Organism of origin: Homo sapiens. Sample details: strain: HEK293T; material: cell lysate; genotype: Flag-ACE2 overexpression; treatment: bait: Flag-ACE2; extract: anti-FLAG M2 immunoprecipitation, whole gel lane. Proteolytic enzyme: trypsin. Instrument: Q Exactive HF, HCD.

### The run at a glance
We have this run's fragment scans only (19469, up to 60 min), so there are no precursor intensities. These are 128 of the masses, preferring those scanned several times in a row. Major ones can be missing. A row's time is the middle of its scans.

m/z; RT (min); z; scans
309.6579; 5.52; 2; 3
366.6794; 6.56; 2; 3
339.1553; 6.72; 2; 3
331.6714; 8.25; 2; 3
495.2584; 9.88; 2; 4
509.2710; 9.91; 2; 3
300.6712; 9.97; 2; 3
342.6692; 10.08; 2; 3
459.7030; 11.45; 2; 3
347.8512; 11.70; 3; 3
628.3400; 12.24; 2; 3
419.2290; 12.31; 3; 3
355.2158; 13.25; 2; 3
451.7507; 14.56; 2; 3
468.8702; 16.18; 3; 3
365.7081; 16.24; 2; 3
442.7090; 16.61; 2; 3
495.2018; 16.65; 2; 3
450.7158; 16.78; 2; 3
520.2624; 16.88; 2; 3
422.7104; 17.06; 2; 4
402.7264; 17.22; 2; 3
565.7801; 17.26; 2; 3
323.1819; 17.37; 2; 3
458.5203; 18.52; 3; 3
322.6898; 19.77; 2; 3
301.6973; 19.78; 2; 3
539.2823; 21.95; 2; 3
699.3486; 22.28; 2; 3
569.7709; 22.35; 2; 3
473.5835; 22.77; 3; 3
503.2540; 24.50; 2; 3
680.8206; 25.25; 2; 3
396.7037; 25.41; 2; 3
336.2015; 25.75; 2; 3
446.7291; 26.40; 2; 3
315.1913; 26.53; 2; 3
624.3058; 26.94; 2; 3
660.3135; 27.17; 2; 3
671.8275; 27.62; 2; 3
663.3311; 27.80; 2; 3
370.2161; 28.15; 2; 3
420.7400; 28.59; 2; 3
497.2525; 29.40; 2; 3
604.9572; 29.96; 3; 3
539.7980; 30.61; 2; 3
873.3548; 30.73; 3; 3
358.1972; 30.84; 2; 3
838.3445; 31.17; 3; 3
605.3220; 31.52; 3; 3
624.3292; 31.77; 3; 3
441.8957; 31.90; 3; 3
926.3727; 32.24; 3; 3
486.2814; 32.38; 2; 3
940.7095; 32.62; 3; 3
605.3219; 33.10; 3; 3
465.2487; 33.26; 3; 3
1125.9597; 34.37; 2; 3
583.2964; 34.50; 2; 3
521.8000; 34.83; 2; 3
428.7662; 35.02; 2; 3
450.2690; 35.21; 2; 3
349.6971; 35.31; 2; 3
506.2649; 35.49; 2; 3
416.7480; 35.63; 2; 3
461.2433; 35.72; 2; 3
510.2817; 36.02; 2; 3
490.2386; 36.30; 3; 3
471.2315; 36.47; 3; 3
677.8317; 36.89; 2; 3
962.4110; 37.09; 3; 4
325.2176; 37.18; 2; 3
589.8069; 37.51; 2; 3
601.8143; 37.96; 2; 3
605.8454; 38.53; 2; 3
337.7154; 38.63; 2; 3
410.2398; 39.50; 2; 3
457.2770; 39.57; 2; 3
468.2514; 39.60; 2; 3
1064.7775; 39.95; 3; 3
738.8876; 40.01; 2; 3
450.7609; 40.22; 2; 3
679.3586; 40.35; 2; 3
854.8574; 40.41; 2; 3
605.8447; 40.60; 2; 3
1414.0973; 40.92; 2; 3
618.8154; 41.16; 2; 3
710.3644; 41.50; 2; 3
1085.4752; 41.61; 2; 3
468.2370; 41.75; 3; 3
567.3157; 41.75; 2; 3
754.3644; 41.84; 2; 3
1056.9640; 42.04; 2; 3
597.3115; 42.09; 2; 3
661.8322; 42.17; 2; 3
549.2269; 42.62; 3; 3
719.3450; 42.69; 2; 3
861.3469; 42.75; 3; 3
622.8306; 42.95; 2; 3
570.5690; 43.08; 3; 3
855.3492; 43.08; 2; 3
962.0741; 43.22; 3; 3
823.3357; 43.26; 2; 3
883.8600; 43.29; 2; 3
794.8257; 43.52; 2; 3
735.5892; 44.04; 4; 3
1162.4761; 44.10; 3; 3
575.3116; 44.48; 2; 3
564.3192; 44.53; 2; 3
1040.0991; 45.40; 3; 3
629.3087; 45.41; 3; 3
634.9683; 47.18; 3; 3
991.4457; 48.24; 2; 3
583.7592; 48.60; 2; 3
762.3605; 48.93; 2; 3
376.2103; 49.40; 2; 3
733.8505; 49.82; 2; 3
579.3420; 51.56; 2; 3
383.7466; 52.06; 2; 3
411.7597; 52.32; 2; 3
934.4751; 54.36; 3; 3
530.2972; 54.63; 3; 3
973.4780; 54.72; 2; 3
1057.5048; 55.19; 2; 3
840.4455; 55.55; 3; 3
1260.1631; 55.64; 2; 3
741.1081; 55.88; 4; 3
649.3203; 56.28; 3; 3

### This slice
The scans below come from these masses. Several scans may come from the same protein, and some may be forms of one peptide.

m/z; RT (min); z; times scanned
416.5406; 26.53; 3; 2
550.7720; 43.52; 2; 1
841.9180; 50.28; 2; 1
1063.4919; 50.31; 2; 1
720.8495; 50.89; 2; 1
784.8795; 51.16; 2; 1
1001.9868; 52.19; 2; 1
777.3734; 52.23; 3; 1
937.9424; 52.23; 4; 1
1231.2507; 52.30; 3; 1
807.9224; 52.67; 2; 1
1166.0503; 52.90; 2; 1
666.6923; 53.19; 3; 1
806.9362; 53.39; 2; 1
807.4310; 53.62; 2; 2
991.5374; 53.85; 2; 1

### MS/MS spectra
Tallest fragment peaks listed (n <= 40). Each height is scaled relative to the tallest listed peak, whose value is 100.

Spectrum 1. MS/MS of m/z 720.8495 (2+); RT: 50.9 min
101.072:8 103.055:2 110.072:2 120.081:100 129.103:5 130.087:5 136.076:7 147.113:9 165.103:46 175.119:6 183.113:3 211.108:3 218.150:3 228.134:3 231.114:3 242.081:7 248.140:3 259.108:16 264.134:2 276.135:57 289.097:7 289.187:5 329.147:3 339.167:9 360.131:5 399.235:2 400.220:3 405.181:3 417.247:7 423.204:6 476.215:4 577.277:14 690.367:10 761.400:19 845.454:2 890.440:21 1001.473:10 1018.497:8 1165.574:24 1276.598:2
Putative peptide: FQFQEALC(cam)QAAK, 99%
Protein: Angiotensin-converting enzyme 2 (ACE2, Q9BYF1)
Assigned peaks: 147.113 = y1, 218.150 = y2, 289.187 = y3, 417.247 = y4, 577.277 = y5, 690.367 = y6, 761.400 = y7, 890.440 = y8, 1018.497 = y9, 1165.574 = y10, 276.135 = b2, 423.204 = b3, 129.103 = y1-H2O, 130.087 = y1-NH3, 399.235 = y4-H2O, 400.220 = y4-NH3, 1001.473 = y9-NH3, 259.108 = b2-NH3, 248.140 = a2, 289.097 = int C(cam)Q, 329.147 = int QEA, 405.181 = int FQE, 476.215 = int FQEA, 101.072 = immonium Q, 120.081 = immonium F

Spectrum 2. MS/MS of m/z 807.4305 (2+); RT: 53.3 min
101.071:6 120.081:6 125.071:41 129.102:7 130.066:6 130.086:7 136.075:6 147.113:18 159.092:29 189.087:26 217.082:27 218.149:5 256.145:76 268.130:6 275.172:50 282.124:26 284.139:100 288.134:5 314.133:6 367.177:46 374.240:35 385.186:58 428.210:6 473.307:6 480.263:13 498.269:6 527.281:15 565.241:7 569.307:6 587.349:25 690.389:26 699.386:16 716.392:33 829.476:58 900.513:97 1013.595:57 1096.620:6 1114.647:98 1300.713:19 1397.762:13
Putative peptide: SEPWTLALENVVGAK, 99%
Protein: Angiotensin-converting enzyme 2 (ACE2, Q9BYF1)
Assigned peaks: 147.113 = y1, 218.149 = y2, 275.172 = y3, 374.240 = y4, 473.307 = y5, 587.349 = y6, 716.392 = y7, 829.476 = y8, 900.513 = y9, 1013.595 = y10, 1114.647 = y11, 1300.713 = y12, 1397.762 = y13, 699.386 = y13++, 217.082 = b2, 314.133 = b3, 129.102 = y1-H2O, 130.086 = y1-NH3, 690.389 = y13-H2O++, 189.087 = a2, 256.145 = int PW-CO, 284.139 = int PW, 288.134 = int WT, 367.177 = int PWT-H2O, 385.186 = int PWT, 428.210 = int ALEN, 498.269 = int PWTL, 569.307 = int PWTLA, 159.092 = immonium W

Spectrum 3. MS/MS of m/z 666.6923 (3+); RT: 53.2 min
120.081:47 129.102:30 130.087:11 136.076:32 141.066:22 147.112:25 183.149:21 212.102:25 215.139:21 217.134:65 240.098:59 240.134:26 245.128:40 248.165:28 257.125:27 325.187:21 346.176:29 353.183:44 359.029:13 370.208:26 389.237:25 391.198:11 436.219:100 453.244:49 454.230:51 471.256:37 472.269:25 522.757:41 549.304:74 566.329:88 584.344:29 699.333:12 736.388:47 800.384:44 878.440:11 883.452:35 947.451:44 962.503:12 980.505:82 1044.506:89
Putative peptide: (cam)-QALTIVGTLPFTYM(ox)LEK, 70%
Protein: Angiotensin-converting enzyme 2 (ACE2, Q9BYF1), if the peptide is right
Assigned peaks: 147.112 = y1, 389.237 = y3, 699.333 = y5, 800.384 = y6, 947.451 = y7, 1044.506 = y8, 522.757 = y8++, 257.125 = b2, 370.208 = b3, 471.256 = b4, 584.344 = b5, 129.102 = y1-H2O, 130.087 = y1-NH3, 736.388 = y6-CH4SO, 883.452 = y7-CH4SO, 980.505 = y8-CH4SO, 240.098 = b2-NH3, 353.183 = b3-NH3, 453.244 = b4-H2O, 454.230 = b4-NH3, 566.329 = b5-H2O, 215.139 = int LT, 217.134 = int PF-CO, 245.128 = int PF, 346.176 = int PFT, 120.081 = immonium F, 136.076 = immonium Y

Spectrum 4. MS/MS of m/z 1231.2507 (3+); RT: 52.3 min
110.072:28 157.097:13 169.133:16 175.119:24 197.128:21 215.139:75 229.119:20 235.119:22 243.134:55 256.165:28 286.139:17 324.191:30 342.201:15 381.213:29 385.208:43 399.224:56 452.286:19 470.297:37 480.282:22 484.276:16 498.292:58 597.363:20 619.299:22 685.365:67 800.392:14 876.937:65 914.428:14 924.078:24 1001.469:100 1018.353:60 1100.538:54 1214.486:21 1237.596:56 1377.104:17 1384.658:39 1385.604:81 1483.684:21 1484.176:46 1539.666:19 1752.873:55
Putative peptide: EIVGVVEPVPHDETYC(cam)DPASLFHVSNDYSFIR, 99%
Protein: Angiotensin-converting enzyme 2 (ACE2, Q9BYF1)
Assigned peaks: 175.119 = y1, 685.365 = y5, 800.392 = y6, 914.428 = y7, 1001.469 = y8, 1100.538 = y9, 1237.596 = y10, 619.299 = y10++, 1384.658 = y11, 1752.873 = y15, 876.937 = y15++, 1385.604 = y23++, 1483.684 = y25++, 243.134 = b2, 342.201 = b3, 399.224 = b4, 498.292 = b5, 597.363 = b6, 1377.104 = y23-NH3++, 1539.666 = y26-NH3++, 324.191 = b3-H2O, 381.213 = b4-H2O, 480.282 = b5-H2O, 215.139 = a2, 470.297 = a5, 157.097 = int VG, 169.133 = int PV-CO, 197.128 = int PV, 229.119 = int VE, 235.119 = int PH, 256.165 = int VGV, 385.208 = int GVVE, 110.072 = immonium H, 1484.176 = y25++ 13C

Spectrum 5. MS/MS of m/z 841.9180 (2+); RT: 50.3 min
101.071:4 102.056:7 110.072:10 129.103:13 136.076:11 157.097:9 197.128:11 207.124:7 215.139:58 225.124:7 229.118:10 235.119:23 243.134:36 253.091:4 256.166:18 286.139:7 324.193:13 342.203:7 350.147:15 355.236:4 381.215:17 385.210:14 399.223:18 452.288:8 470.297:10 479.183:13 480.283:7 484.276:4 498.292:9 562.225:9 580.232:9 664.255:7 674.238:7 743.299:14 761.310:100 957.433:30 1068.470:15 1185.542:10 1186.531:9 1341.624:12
Relative to scan 4, this peptide measures about 2008.91 Da lighter. The peaks in common include scan 4's b2, b3, b4 and b5.
Putative peptide: EIVGVVEPVPHDETY, 99%
Protein: Angiotensin-converting enzyme 2 (ACE2, Q9BYF1)
Assigned peaks: 664.255 = y5, 761.310 = y6, 957.433 = y8, 1185.542 = y10, 1341.624 = y12, 243.134 = b2, 342.203 = b3, 399.223 = b4, 498.292 = b5, 743.299 = y6-H2O, 1068.470 = y9-H2O, 225.124 = b2-H2O, 324.193 = b3-H2O, 381.215 = b4-H2O, 480.283 = b5-H2O, 102.056 = a1, 215.139 = a2, 470.297 = a5, 129.103 = int VG-CO, 157.097 = int VG, 197.128 = int PV, 207.124 = int PH-CO, 229.118 = int VE, 235.119 = int PH, 253.091 = int HD, 256.166 = int VGV, 350.147 = int PHD, 355.236 = int VGVV, 385.210 = int GVVE, 580.232 = int PHDET, 110.072 = immonium H, 136.076 = immonium Y

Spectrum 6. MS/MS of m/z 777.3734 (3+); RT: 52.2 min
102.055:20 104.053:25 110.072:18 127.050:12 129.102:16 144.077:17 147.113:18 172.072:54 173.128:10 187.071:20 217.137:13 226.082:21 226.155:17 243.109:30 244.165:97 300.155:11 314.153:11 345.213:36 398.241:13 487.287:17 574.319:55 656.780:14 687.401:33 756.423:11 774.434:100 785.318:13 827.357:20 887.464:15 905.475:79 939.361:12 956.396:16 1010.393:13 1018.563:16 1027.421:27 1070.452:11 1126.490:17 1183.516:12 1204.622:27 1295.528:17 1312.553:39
Putative peptide: NGANEGFHEAVGEIMSLSAATPK, 99%
Protein: Angiotensin-converting enzyme 2 (ACE2, Q9BYF1)
Assigned peaks: 147.113 = y1, 244.165 = y2, 345.213 = y3, 487.287 = y5, 574.319 = y6, 687.401 = y7, 774.434 = y8, 905.475 = y9, 1018.563 = y10, 1204.622 = y12, 172.072 = b2, 243.109 = b3, 1027.421 = b10, 1126.490 = b11, 1183.516 = b12, 1312.553 = b13, 656.780 = b13++, 129.102 = y1-H2O, 226.155 = y2-H2O, 398.241 = y4-H2O, 756.423 = y8-H2O, 887.464 = y9-H2O, 226.082 = b3-NH3, 939.361 = b9-NH3, 1010.393 = b10-NH3, 1295.528 = b13-NH3, 144.077 = a2, 187.071 = int EG, 300.155 = int EAV, 102.055 = immonium E, 104.053 = immonium M, 110.072 = immonium H

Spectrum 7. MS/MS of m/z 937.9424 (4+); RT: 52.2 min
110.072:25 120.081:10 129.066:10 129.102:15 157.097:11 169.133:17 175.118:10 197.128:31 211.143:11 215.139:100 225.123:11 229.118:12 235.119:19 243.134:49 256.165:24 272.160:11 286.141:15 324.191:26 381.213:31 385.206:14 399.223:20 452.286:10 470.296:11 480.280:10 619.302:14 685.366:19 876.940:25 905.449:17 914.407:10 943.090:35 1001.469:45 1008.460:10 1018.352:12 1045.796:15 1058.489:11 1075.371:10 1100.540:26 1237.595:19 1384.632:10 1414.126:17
Putative peptide: unassigned

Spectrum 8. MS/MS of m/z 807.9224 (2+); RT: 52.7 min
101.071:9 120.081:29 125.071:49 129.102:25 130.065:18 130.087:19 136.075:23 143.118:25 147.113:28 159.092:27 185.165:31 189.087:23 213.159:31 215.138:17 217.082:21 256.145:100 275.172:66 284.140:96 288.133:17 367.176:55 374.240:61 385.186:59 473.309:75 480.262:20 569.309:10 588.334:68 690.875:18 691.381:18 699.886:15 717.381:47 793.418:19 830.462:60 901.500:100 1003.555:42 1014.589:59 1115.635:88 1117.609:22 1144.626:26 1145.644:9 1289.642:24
Compared with scan 2, this peptide measures about 0.98 Da heavier. The peaks in common include scan 2's b2, y1, y3, y4 and y5. Shifted by that mass: scan 2's y6 to 588.334, y7 to 717.381, y8 to 830.462, y9 to 901.500, y10 to 1014.589.
Putative peptide: SEPWTLALEN(deam)VVGAK, 99%
Protein: Angiotensin-converting enzyme 2 (ACE2, Q9BYF1)
Assigned peaks: 147.113 = y1, 275.172 = y3, 374.240 = y4, 473.309 = y5, 588.334 = y6, 717.381 = y7, 830.462 = y8, 901.500 = y9, 1014.589 = y10, 1115.635 = y11, 699.886 = y13++, 217.082 = b2, 129.102 = y1-H2O, 130.087 = y1-NH3, 690.875 = y13-H2O++, 189.087 = a2, 215.138 = int TL, 256.145 = int PW-CO, 284.140 = int PW, 288.133 = int WT, 367.176 = int PWT-H2O, 385.186 = int PWT, 569.309 = int PWTLA, 159.092 = immonium W, 691.381 = y13-H2O++ 13C

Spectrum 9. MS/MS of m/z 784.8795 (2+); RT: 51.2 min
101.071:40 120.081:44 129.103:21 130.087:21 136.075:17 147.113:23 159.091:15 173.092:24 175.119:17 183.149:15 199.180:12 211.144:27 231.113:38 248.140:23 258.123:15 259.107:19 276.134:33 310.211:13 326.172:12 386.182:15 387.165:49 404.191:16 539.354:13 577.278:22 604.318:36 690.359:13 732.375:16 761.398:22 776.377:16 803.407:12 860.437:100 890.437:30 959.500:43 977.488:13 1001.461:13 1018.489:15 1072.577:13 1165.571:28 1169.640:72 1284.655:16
Against scan 1, the neutral mass is about 128.06 Da heavier. Recurring here: scan 1's y1, y5, y6, y7, y8, y9 and y10. Moved by the same mass: that scan's b2 to 404.191 (b3 here).
Putative peptide: QFQFQEALC(cam)QAAK, 99%
Protein: Angiotensin-converting enzyme 2 (ACE2, Q9BYF1)
Assigned peaks: 147.113 = y1, 577.278 = y5, 690.359 = y6, 761.398 = y7, 890.437 = y8, 1018.489 = y9, 1165.571 = y10, 276.134 = b2, 404.191 = b3, 129.103 = y1-H2O, 130.087 = y1-NH3, 1001.461 = y9-NH3, 258.123 = b2-H2O, 259.107 = b2-NH3, 386.182 = b3-H2O, 387.165 = b3-NH3, 101.071 = a1, 248.140 = a2, 776.377 = prec-NH3++, 120.081 = immonium F

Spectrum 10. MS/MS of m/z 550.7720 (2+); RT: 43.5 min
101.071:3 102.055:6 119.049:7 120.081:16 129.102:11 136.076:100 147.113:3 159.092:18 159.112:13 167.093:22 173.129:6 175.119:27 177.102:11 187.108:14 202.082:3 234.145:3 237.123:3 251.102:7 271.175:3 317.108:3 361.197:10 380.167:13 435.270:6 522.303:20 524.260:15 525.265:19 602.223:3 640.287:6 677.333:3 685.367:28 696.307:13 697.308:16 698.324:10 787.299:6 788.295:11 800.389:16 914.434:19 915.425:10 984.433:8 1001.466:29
Relative to scan 4, this peptide measures about 2591.20 Da lighter. Recurring here: scan 4's y1, y5, y6, y7 and y8.
Putative peptide: VSNDYSFIR, 99%
Protein: Angiotensin-converting enzyme 2 (ACE2, Q9BYF1)
Assigned peaks: 175.119 = y1, 435.270 = y3, 522.303 = y4, 685.367 = y5, 800.389 = y6, 914.434 = y7, 1001.466 = y8, 187.108 = b2, 271.175 = y2-NH3, 984.433 = y8-NH3, 159.112 = a2, 202.082 = int SN, 251.102 = int YS, 317.108 = int SND, 120.081 = immonium F, 136.076 = immonium Y

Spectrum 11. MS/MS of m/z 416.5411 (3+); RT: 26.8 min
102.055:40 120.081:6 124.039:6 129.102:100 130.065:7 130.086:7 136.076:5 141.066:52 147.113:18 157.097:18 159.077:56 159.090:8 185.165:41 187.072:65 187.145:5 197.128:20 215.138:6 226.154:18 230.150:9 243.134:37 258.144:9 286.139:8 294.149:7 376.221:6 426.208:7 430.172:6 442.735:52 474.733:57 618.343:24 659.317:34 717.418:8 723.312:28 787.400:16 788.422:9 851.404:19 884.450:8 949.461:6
Putative peptide: GEIPKDQWM(ox)K, 99%
Protein: Angiotensin-converting enzyme 2 (ACE2, Q9BYF1)
Assigned peaks: 147.113 = y1, 294.149 = y2, 723.312 = y5, 851.404 = y6, 426.208 = y6++, 474.733 = y7++, 187.072 = b2, 129.102 = y1-H2O, 130.086 = y1-NH3, 230.150 = y2-CH4SO, 659.317 = y5-CH4SO, 442.735 = y7-CH4SO++, 159.077 = a2, 430.172 = int DQW, 102.055 = immonium E, 159.090 = immonium W

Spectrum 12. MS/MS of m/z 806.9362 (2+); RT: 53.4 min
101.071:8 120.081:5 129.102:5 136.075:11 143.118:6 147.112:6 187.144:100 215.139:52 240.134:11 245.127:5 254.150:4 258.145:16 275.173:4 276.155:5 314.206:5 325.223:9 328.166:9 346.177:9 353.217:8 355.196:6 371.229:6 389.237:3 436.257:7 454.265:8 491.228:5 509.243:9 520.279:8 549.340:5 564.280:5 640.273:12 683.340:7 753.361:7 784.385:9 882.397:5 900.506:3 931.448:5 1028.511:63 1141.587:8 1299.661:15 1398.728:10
Putative peptide: TIVGTLPFTYMLEK, 99%
Protein: Angiotensin-converting enzyme 2 (ACE2, Q9BYF1)
Assigned peaks: 147.112 = y1, 276.155 = y2, 389.237 = y3, 520.279 = y4, 683.340 = y5, 784.385 = y6, 931.448 = y7, 1028.511 = y8, 1141.587 = y9, 1299.661 = y11, 1398.728 = y12, 215.139 = b2, 314.206 = b3, 371.229 = b4, 129.102 = y1-H2O, 258.145 = y2-H2O, 353.217 = b4-H2O, 454.265 = b5-H2O, 187.144 = a2, 245.127 = int PF, 328.166 = int PFT-H2O, 346.177 = int PFT, 509.243 = int TYML, 640.273 = int PFTYM, 753.361 = int PFTYML, 120.081 = immonium F, 136.075 = immonium Y

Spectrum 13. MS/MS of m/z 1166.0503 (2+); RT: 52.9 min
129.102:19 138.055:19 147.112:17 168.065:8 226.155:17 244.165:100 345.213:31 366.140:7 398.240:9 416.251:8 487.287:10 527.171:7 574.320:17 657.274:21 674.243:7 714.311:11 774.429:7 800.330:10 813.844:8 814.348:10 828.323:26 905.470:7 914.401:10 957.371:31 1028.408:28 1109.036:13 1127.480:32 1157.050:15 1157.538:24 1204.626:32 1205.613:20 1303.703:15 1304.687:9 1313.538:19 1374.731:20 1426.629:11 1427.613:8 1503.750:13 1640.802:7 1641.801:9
Putative peptide: N(deam)GANEGFHEAVGEIMSLSAATPK, 45% or NGAN(deam)EGFHEAVGEIMSLSAATPK, 35%
Localization is not certain.
Protein: Angiotensin-converting enzyme 2 (ACE2, Q9BYF1), if the peptide is right
Assigned peaks for the leading candidate: 147.112 = y1, 244.165 = y2, 345.213 = y3, 416.251 = y4, 487.287 = y5, 574.320 = y6, 774.429 = y8, 905.470 = y9, 1204.626 = y12, 1303.703 = y13, 1374.731 = y14, 828.323 = b8, 957.371 = b9, 1028.408 = b10, 1127.480 = b11, 1313.538 = b13, 657.274 = b13++, 1426.629 = b14, 129.102 = y1-H2O, 226.155 = y2-H2O, 398.240 = y4-H2O, 527.171 = b6-NH3, 674.243 = b7-NH3, 813.844 = b16-H2O++, 914.401 = b18-NH3++, 800.330 = a8, 1157.050 = prec-H2O++, 1157.538 = prec-NH3++, 814.348 = b16-H2O++ 13C

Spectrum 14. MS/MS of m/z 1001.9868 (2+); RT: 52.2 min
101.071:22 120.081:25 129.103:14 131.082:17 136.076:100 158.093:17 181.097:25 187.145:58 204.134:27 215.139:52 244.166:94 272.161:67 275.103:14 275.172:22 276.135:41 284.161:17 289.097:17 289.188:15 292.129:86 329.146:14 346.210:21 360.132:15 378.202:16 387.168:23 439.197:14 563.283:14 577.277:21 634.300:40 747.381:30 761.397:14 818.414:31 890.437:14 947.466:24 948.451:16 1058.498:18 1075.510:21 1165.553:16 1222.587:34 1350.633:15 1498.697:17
Putative peptide: unassigned

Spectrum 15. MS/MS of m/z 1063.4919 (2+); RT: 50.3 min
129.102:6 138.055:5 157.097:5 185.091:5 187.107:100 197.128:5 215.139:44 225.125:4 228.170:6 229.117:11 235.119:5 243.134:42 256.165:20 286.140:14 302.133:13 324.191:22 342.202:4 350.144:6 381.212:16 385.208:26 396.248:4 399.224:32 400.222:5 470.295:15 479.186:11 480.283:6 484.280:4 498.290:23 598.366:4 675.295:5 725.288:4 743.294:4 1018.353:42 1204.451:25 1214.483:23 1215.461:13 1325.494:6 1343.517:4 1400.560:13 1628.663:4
Compared with scan 5, this peptide measures about 443.15 Da heavier. Shared peaks include that scan's b2, b3, b4 and b5. Moved by the same mass: scan 5's y6 to 1204.451 (y10 here), y8 to 1400.560 (y12 here), y10 to 1628.663 (y14 here).
Putative peptide: EIVGVVEPVPHDETYC(cam)DPA, 90%
Protein: Angiotensin-converting enzyme 2 (ACE2, Q9BYF1)
Assigned peaks: 187.107 = y2, 302.133 = y3, 1204.451 = y10, 1400.560 = y12, 1628.663 = y14, 243.134 = b2, 342.202 = b3, 399.224 = b4, 498.290 = b5, 225.125 = b2-H2O, 324.191 = b3-H2O, 381.212 = b4-H2O, 480.283 = b5-H2O, 215.139 = a2, 470.295 = a5, 129.102 = int VG-CO, 157.097 = int VG, 197.128 = int PV, 229.117 = int VE, 235.119 = int PH, 256.165 = int VGV, 350.144 = int PHD, 385.208 = int GVVE, 479.186 = int PHDE, 743.294 = int PHDETY

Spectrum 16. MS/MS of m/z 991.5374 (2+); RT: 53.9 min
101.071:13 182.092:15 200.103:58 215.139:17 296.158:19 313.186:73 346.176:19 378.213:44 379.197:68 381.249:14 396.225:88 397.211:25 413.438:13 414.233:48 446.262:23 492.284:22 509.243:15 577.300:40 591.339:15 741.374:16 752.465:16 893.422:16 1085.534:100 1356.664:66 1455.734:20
Putative peptide: QALTIVGTLPFTYMLE(cam)K, 70%
Protein: Angiotensin-converting enzyme 2 (ACE2, Q9BYF1), if the peptide is right
Assigned peaks: 446.262 = y3, 577.300 = y4, 1085.534 = y8, 1356.664 = y11, 1455.734 = y12, 200.103 = b2, 313.186 = b3, 414.233 = b4, 182.092 = b2-H2O, 296.158 = b3-NH3, 396.225 = b4-H2O, 397.211 = b4-NH3, 101.071 = a1, 215.139 = int LT, 346.176 = int PFT, 509.243 = int TYML

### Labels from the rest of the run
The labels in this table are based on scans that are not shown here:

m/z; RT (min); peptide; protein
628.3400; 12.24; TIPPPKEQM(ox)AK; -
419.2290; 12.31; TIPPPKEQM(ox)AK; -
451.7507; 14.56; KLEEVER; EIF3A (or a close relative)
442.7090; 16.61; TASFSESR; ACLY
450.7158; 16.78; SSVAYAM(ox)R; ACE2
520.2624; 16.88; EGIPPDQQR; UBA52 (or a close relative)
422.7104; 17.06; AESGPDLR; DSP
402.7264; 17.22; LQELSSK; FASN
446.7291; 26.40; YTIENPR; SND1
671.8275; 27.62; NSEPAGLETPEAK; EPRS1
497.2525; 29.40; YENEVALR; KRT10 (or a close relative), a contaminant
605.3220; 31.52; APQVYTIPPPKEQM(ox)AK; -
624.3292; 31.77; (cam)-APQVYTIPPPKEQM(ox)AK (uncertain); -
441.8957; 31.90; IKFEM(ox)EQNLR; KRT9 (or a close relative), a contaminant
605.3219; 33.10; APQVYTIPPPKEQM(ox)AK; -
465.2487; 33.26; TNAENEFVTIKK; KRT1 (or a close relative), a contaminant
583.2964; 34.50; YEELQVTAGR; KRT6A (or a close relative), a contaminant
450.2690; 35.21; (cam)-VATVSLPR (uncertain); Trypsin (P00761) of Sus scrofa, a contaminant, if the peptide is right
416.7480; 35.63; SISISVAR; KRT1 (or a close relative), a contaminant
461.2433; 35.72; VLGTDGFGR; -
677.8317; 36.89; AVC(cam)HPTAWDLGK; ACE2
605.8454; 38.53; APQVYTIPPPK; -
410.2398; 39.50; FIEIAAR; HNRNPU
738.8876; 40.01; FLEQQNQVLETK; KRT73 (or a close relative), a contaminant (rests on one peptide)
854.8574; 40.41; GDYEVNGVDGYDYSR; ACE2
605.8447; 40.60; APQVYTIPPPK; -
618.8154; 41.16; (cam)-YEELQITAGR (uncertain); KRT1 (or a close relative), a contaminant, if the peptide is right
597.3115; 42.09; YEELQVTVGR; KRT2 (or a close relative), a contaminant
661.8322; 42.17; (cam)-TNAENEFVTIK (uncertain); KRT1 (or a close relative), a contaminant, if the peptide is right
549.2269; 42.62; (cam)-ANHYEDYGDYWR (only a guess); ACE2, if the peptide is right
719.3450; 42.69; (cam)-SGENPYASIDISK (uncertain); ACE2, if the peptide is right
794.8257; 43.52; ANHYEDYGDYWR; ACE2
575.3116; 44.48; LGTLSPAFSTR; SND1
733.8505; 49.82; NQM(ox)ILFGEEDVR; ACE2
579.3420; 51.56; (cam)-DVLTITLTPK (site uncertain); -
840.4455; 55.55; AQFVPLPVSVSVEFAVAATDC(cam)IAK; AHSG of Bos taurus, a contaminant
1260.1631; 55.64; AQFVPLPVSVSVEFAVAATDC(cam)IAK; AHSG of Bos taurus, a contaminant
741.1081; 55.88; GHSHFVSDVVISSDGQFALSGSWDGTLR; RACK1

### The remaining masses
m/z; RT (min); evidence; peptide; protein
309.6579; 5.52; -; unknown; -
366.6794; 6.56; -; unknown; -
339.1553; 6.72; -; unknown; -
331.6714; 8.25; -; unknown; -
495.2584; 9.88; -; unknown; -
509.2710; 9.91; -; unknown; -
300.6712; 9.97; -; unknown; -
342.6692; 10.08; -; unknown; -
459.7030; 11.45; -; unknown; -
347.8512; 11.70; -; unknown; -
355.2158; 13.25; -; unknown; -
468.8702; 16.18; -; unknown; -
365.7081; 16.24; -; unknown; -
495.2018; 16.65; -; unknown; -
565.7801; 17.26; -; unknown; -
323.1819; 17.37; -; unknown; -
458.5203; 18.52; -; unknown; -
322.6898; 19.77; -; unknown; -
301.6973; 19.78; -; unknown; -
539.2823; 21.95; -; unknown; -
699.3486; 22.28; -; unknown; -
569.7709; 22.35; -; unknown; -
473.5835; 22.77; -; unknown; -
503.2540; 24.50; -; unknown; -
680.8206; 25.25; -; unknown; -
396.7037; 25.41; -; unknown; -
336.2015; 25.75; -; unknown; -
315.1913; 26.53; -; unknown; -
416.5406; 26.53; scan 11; GEIPKDQWM(ox)K; ACE2
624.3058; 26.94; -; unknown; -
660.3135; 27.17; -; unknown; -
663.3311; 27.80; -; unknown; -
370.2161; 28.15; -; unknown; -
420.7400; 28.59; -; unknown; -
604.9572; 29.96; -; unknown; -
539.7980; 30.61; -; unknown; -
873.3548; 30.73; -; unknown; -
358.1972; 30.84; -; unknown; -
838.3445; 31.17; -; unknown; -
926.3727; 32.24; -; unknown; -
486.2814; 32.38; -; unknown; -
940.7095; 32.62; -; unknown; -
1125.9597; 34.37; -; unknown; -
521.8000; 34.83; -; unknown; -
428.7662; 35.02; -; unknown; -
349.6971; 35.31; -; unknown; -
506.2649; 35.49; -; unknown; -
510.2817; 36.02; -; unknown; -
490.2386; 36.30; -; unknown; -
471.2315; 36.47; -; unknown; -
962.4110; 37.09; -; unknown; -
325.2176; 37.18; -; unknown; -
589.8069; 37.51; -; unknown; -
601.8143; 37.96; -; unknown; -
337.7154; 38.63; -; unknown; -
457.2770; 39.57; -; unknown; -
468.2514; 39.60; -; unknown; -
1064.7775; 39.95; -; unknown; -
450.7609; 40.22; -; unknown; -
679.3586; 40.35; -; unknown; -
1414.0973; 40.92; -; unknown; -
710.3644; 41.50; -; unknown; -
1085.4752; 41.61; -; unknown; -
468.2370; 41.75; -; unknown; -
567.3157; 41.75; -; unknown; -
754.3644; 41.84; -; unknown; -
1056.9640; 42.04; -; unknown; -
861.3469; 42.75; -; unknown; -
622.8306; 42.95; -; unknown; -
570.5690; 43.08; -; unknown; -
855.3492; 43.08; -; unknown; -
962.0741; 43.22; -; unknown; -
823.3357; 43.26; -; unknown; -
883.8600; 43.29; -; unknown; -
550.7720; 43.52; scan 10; VSNDYSFIR; ACE2
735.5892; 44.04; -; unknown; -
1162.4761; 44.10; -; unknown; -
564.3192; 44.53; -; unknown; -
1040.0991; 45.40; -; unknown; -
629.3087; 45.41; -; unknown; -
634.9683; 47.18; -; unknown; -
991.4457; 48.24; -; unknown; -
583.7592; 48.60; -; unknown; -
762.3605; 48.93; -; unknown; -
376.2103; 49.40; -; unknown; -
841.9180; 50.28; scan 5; EIVGVVEPVPHDETY; ACE2
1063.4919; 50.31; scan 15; EIVGVVEPVPHDETYC(cam)DPA; ACE2
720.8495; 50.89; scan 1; FQFQEALC(cam)QAAK; ACE2
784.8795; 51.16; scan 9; QFQFQEALC(cam)QAAK; ACE2
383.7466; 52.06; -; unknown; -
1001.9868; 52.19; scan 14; unknown; -
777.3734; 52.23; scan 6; NGANEGFHEAVGEIMSLSAATPK; ACE2
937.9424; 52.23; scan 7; unknown; -
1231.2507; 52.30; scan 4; EIVGVVEPVPHDETYC(cam)DPASLFHVSNDYSFIR; ACE2
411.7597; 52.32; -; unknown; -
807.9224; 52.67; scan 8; SEPWTLALEN(deam)VVGAK; ACE2
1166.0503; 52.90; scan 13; N(deam)GANEGFHEAVGEIMSLSAATPK (only a guess); ACE2, if the peptide is right
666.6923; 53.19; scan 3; (cam)-QALTIVGTLPFTYM(ox)LEK (uncertain); ACE2, if the peptide is right
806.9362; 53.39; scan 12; TIVGTLPFTYMLEK; ACE2
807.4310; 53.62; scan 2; SEPWTLALENVVGAK; ACE2
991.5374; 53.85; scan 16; QALTIVGTLPFTYMLE(cam)K (uncertain); ACE2, if the peptide is right
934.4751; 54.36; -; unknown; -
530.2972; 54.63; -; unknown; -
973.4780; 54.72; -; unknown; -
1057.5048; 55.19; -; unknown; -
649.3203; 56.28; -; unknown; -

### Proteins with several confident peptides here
- Scans 1, 2, 4, 5, 6, 8, 9, 10, 11, 12 and 15: 10 peptides of Angiotensin-converting enzyme 2 (ACE2, Q9BYF1). These scans cover residues 394-416, 445-458, 466-475, 483-514, 522-534 and 563-577 of its 805 residues. Scans 3, 13 and 16 may belong here too.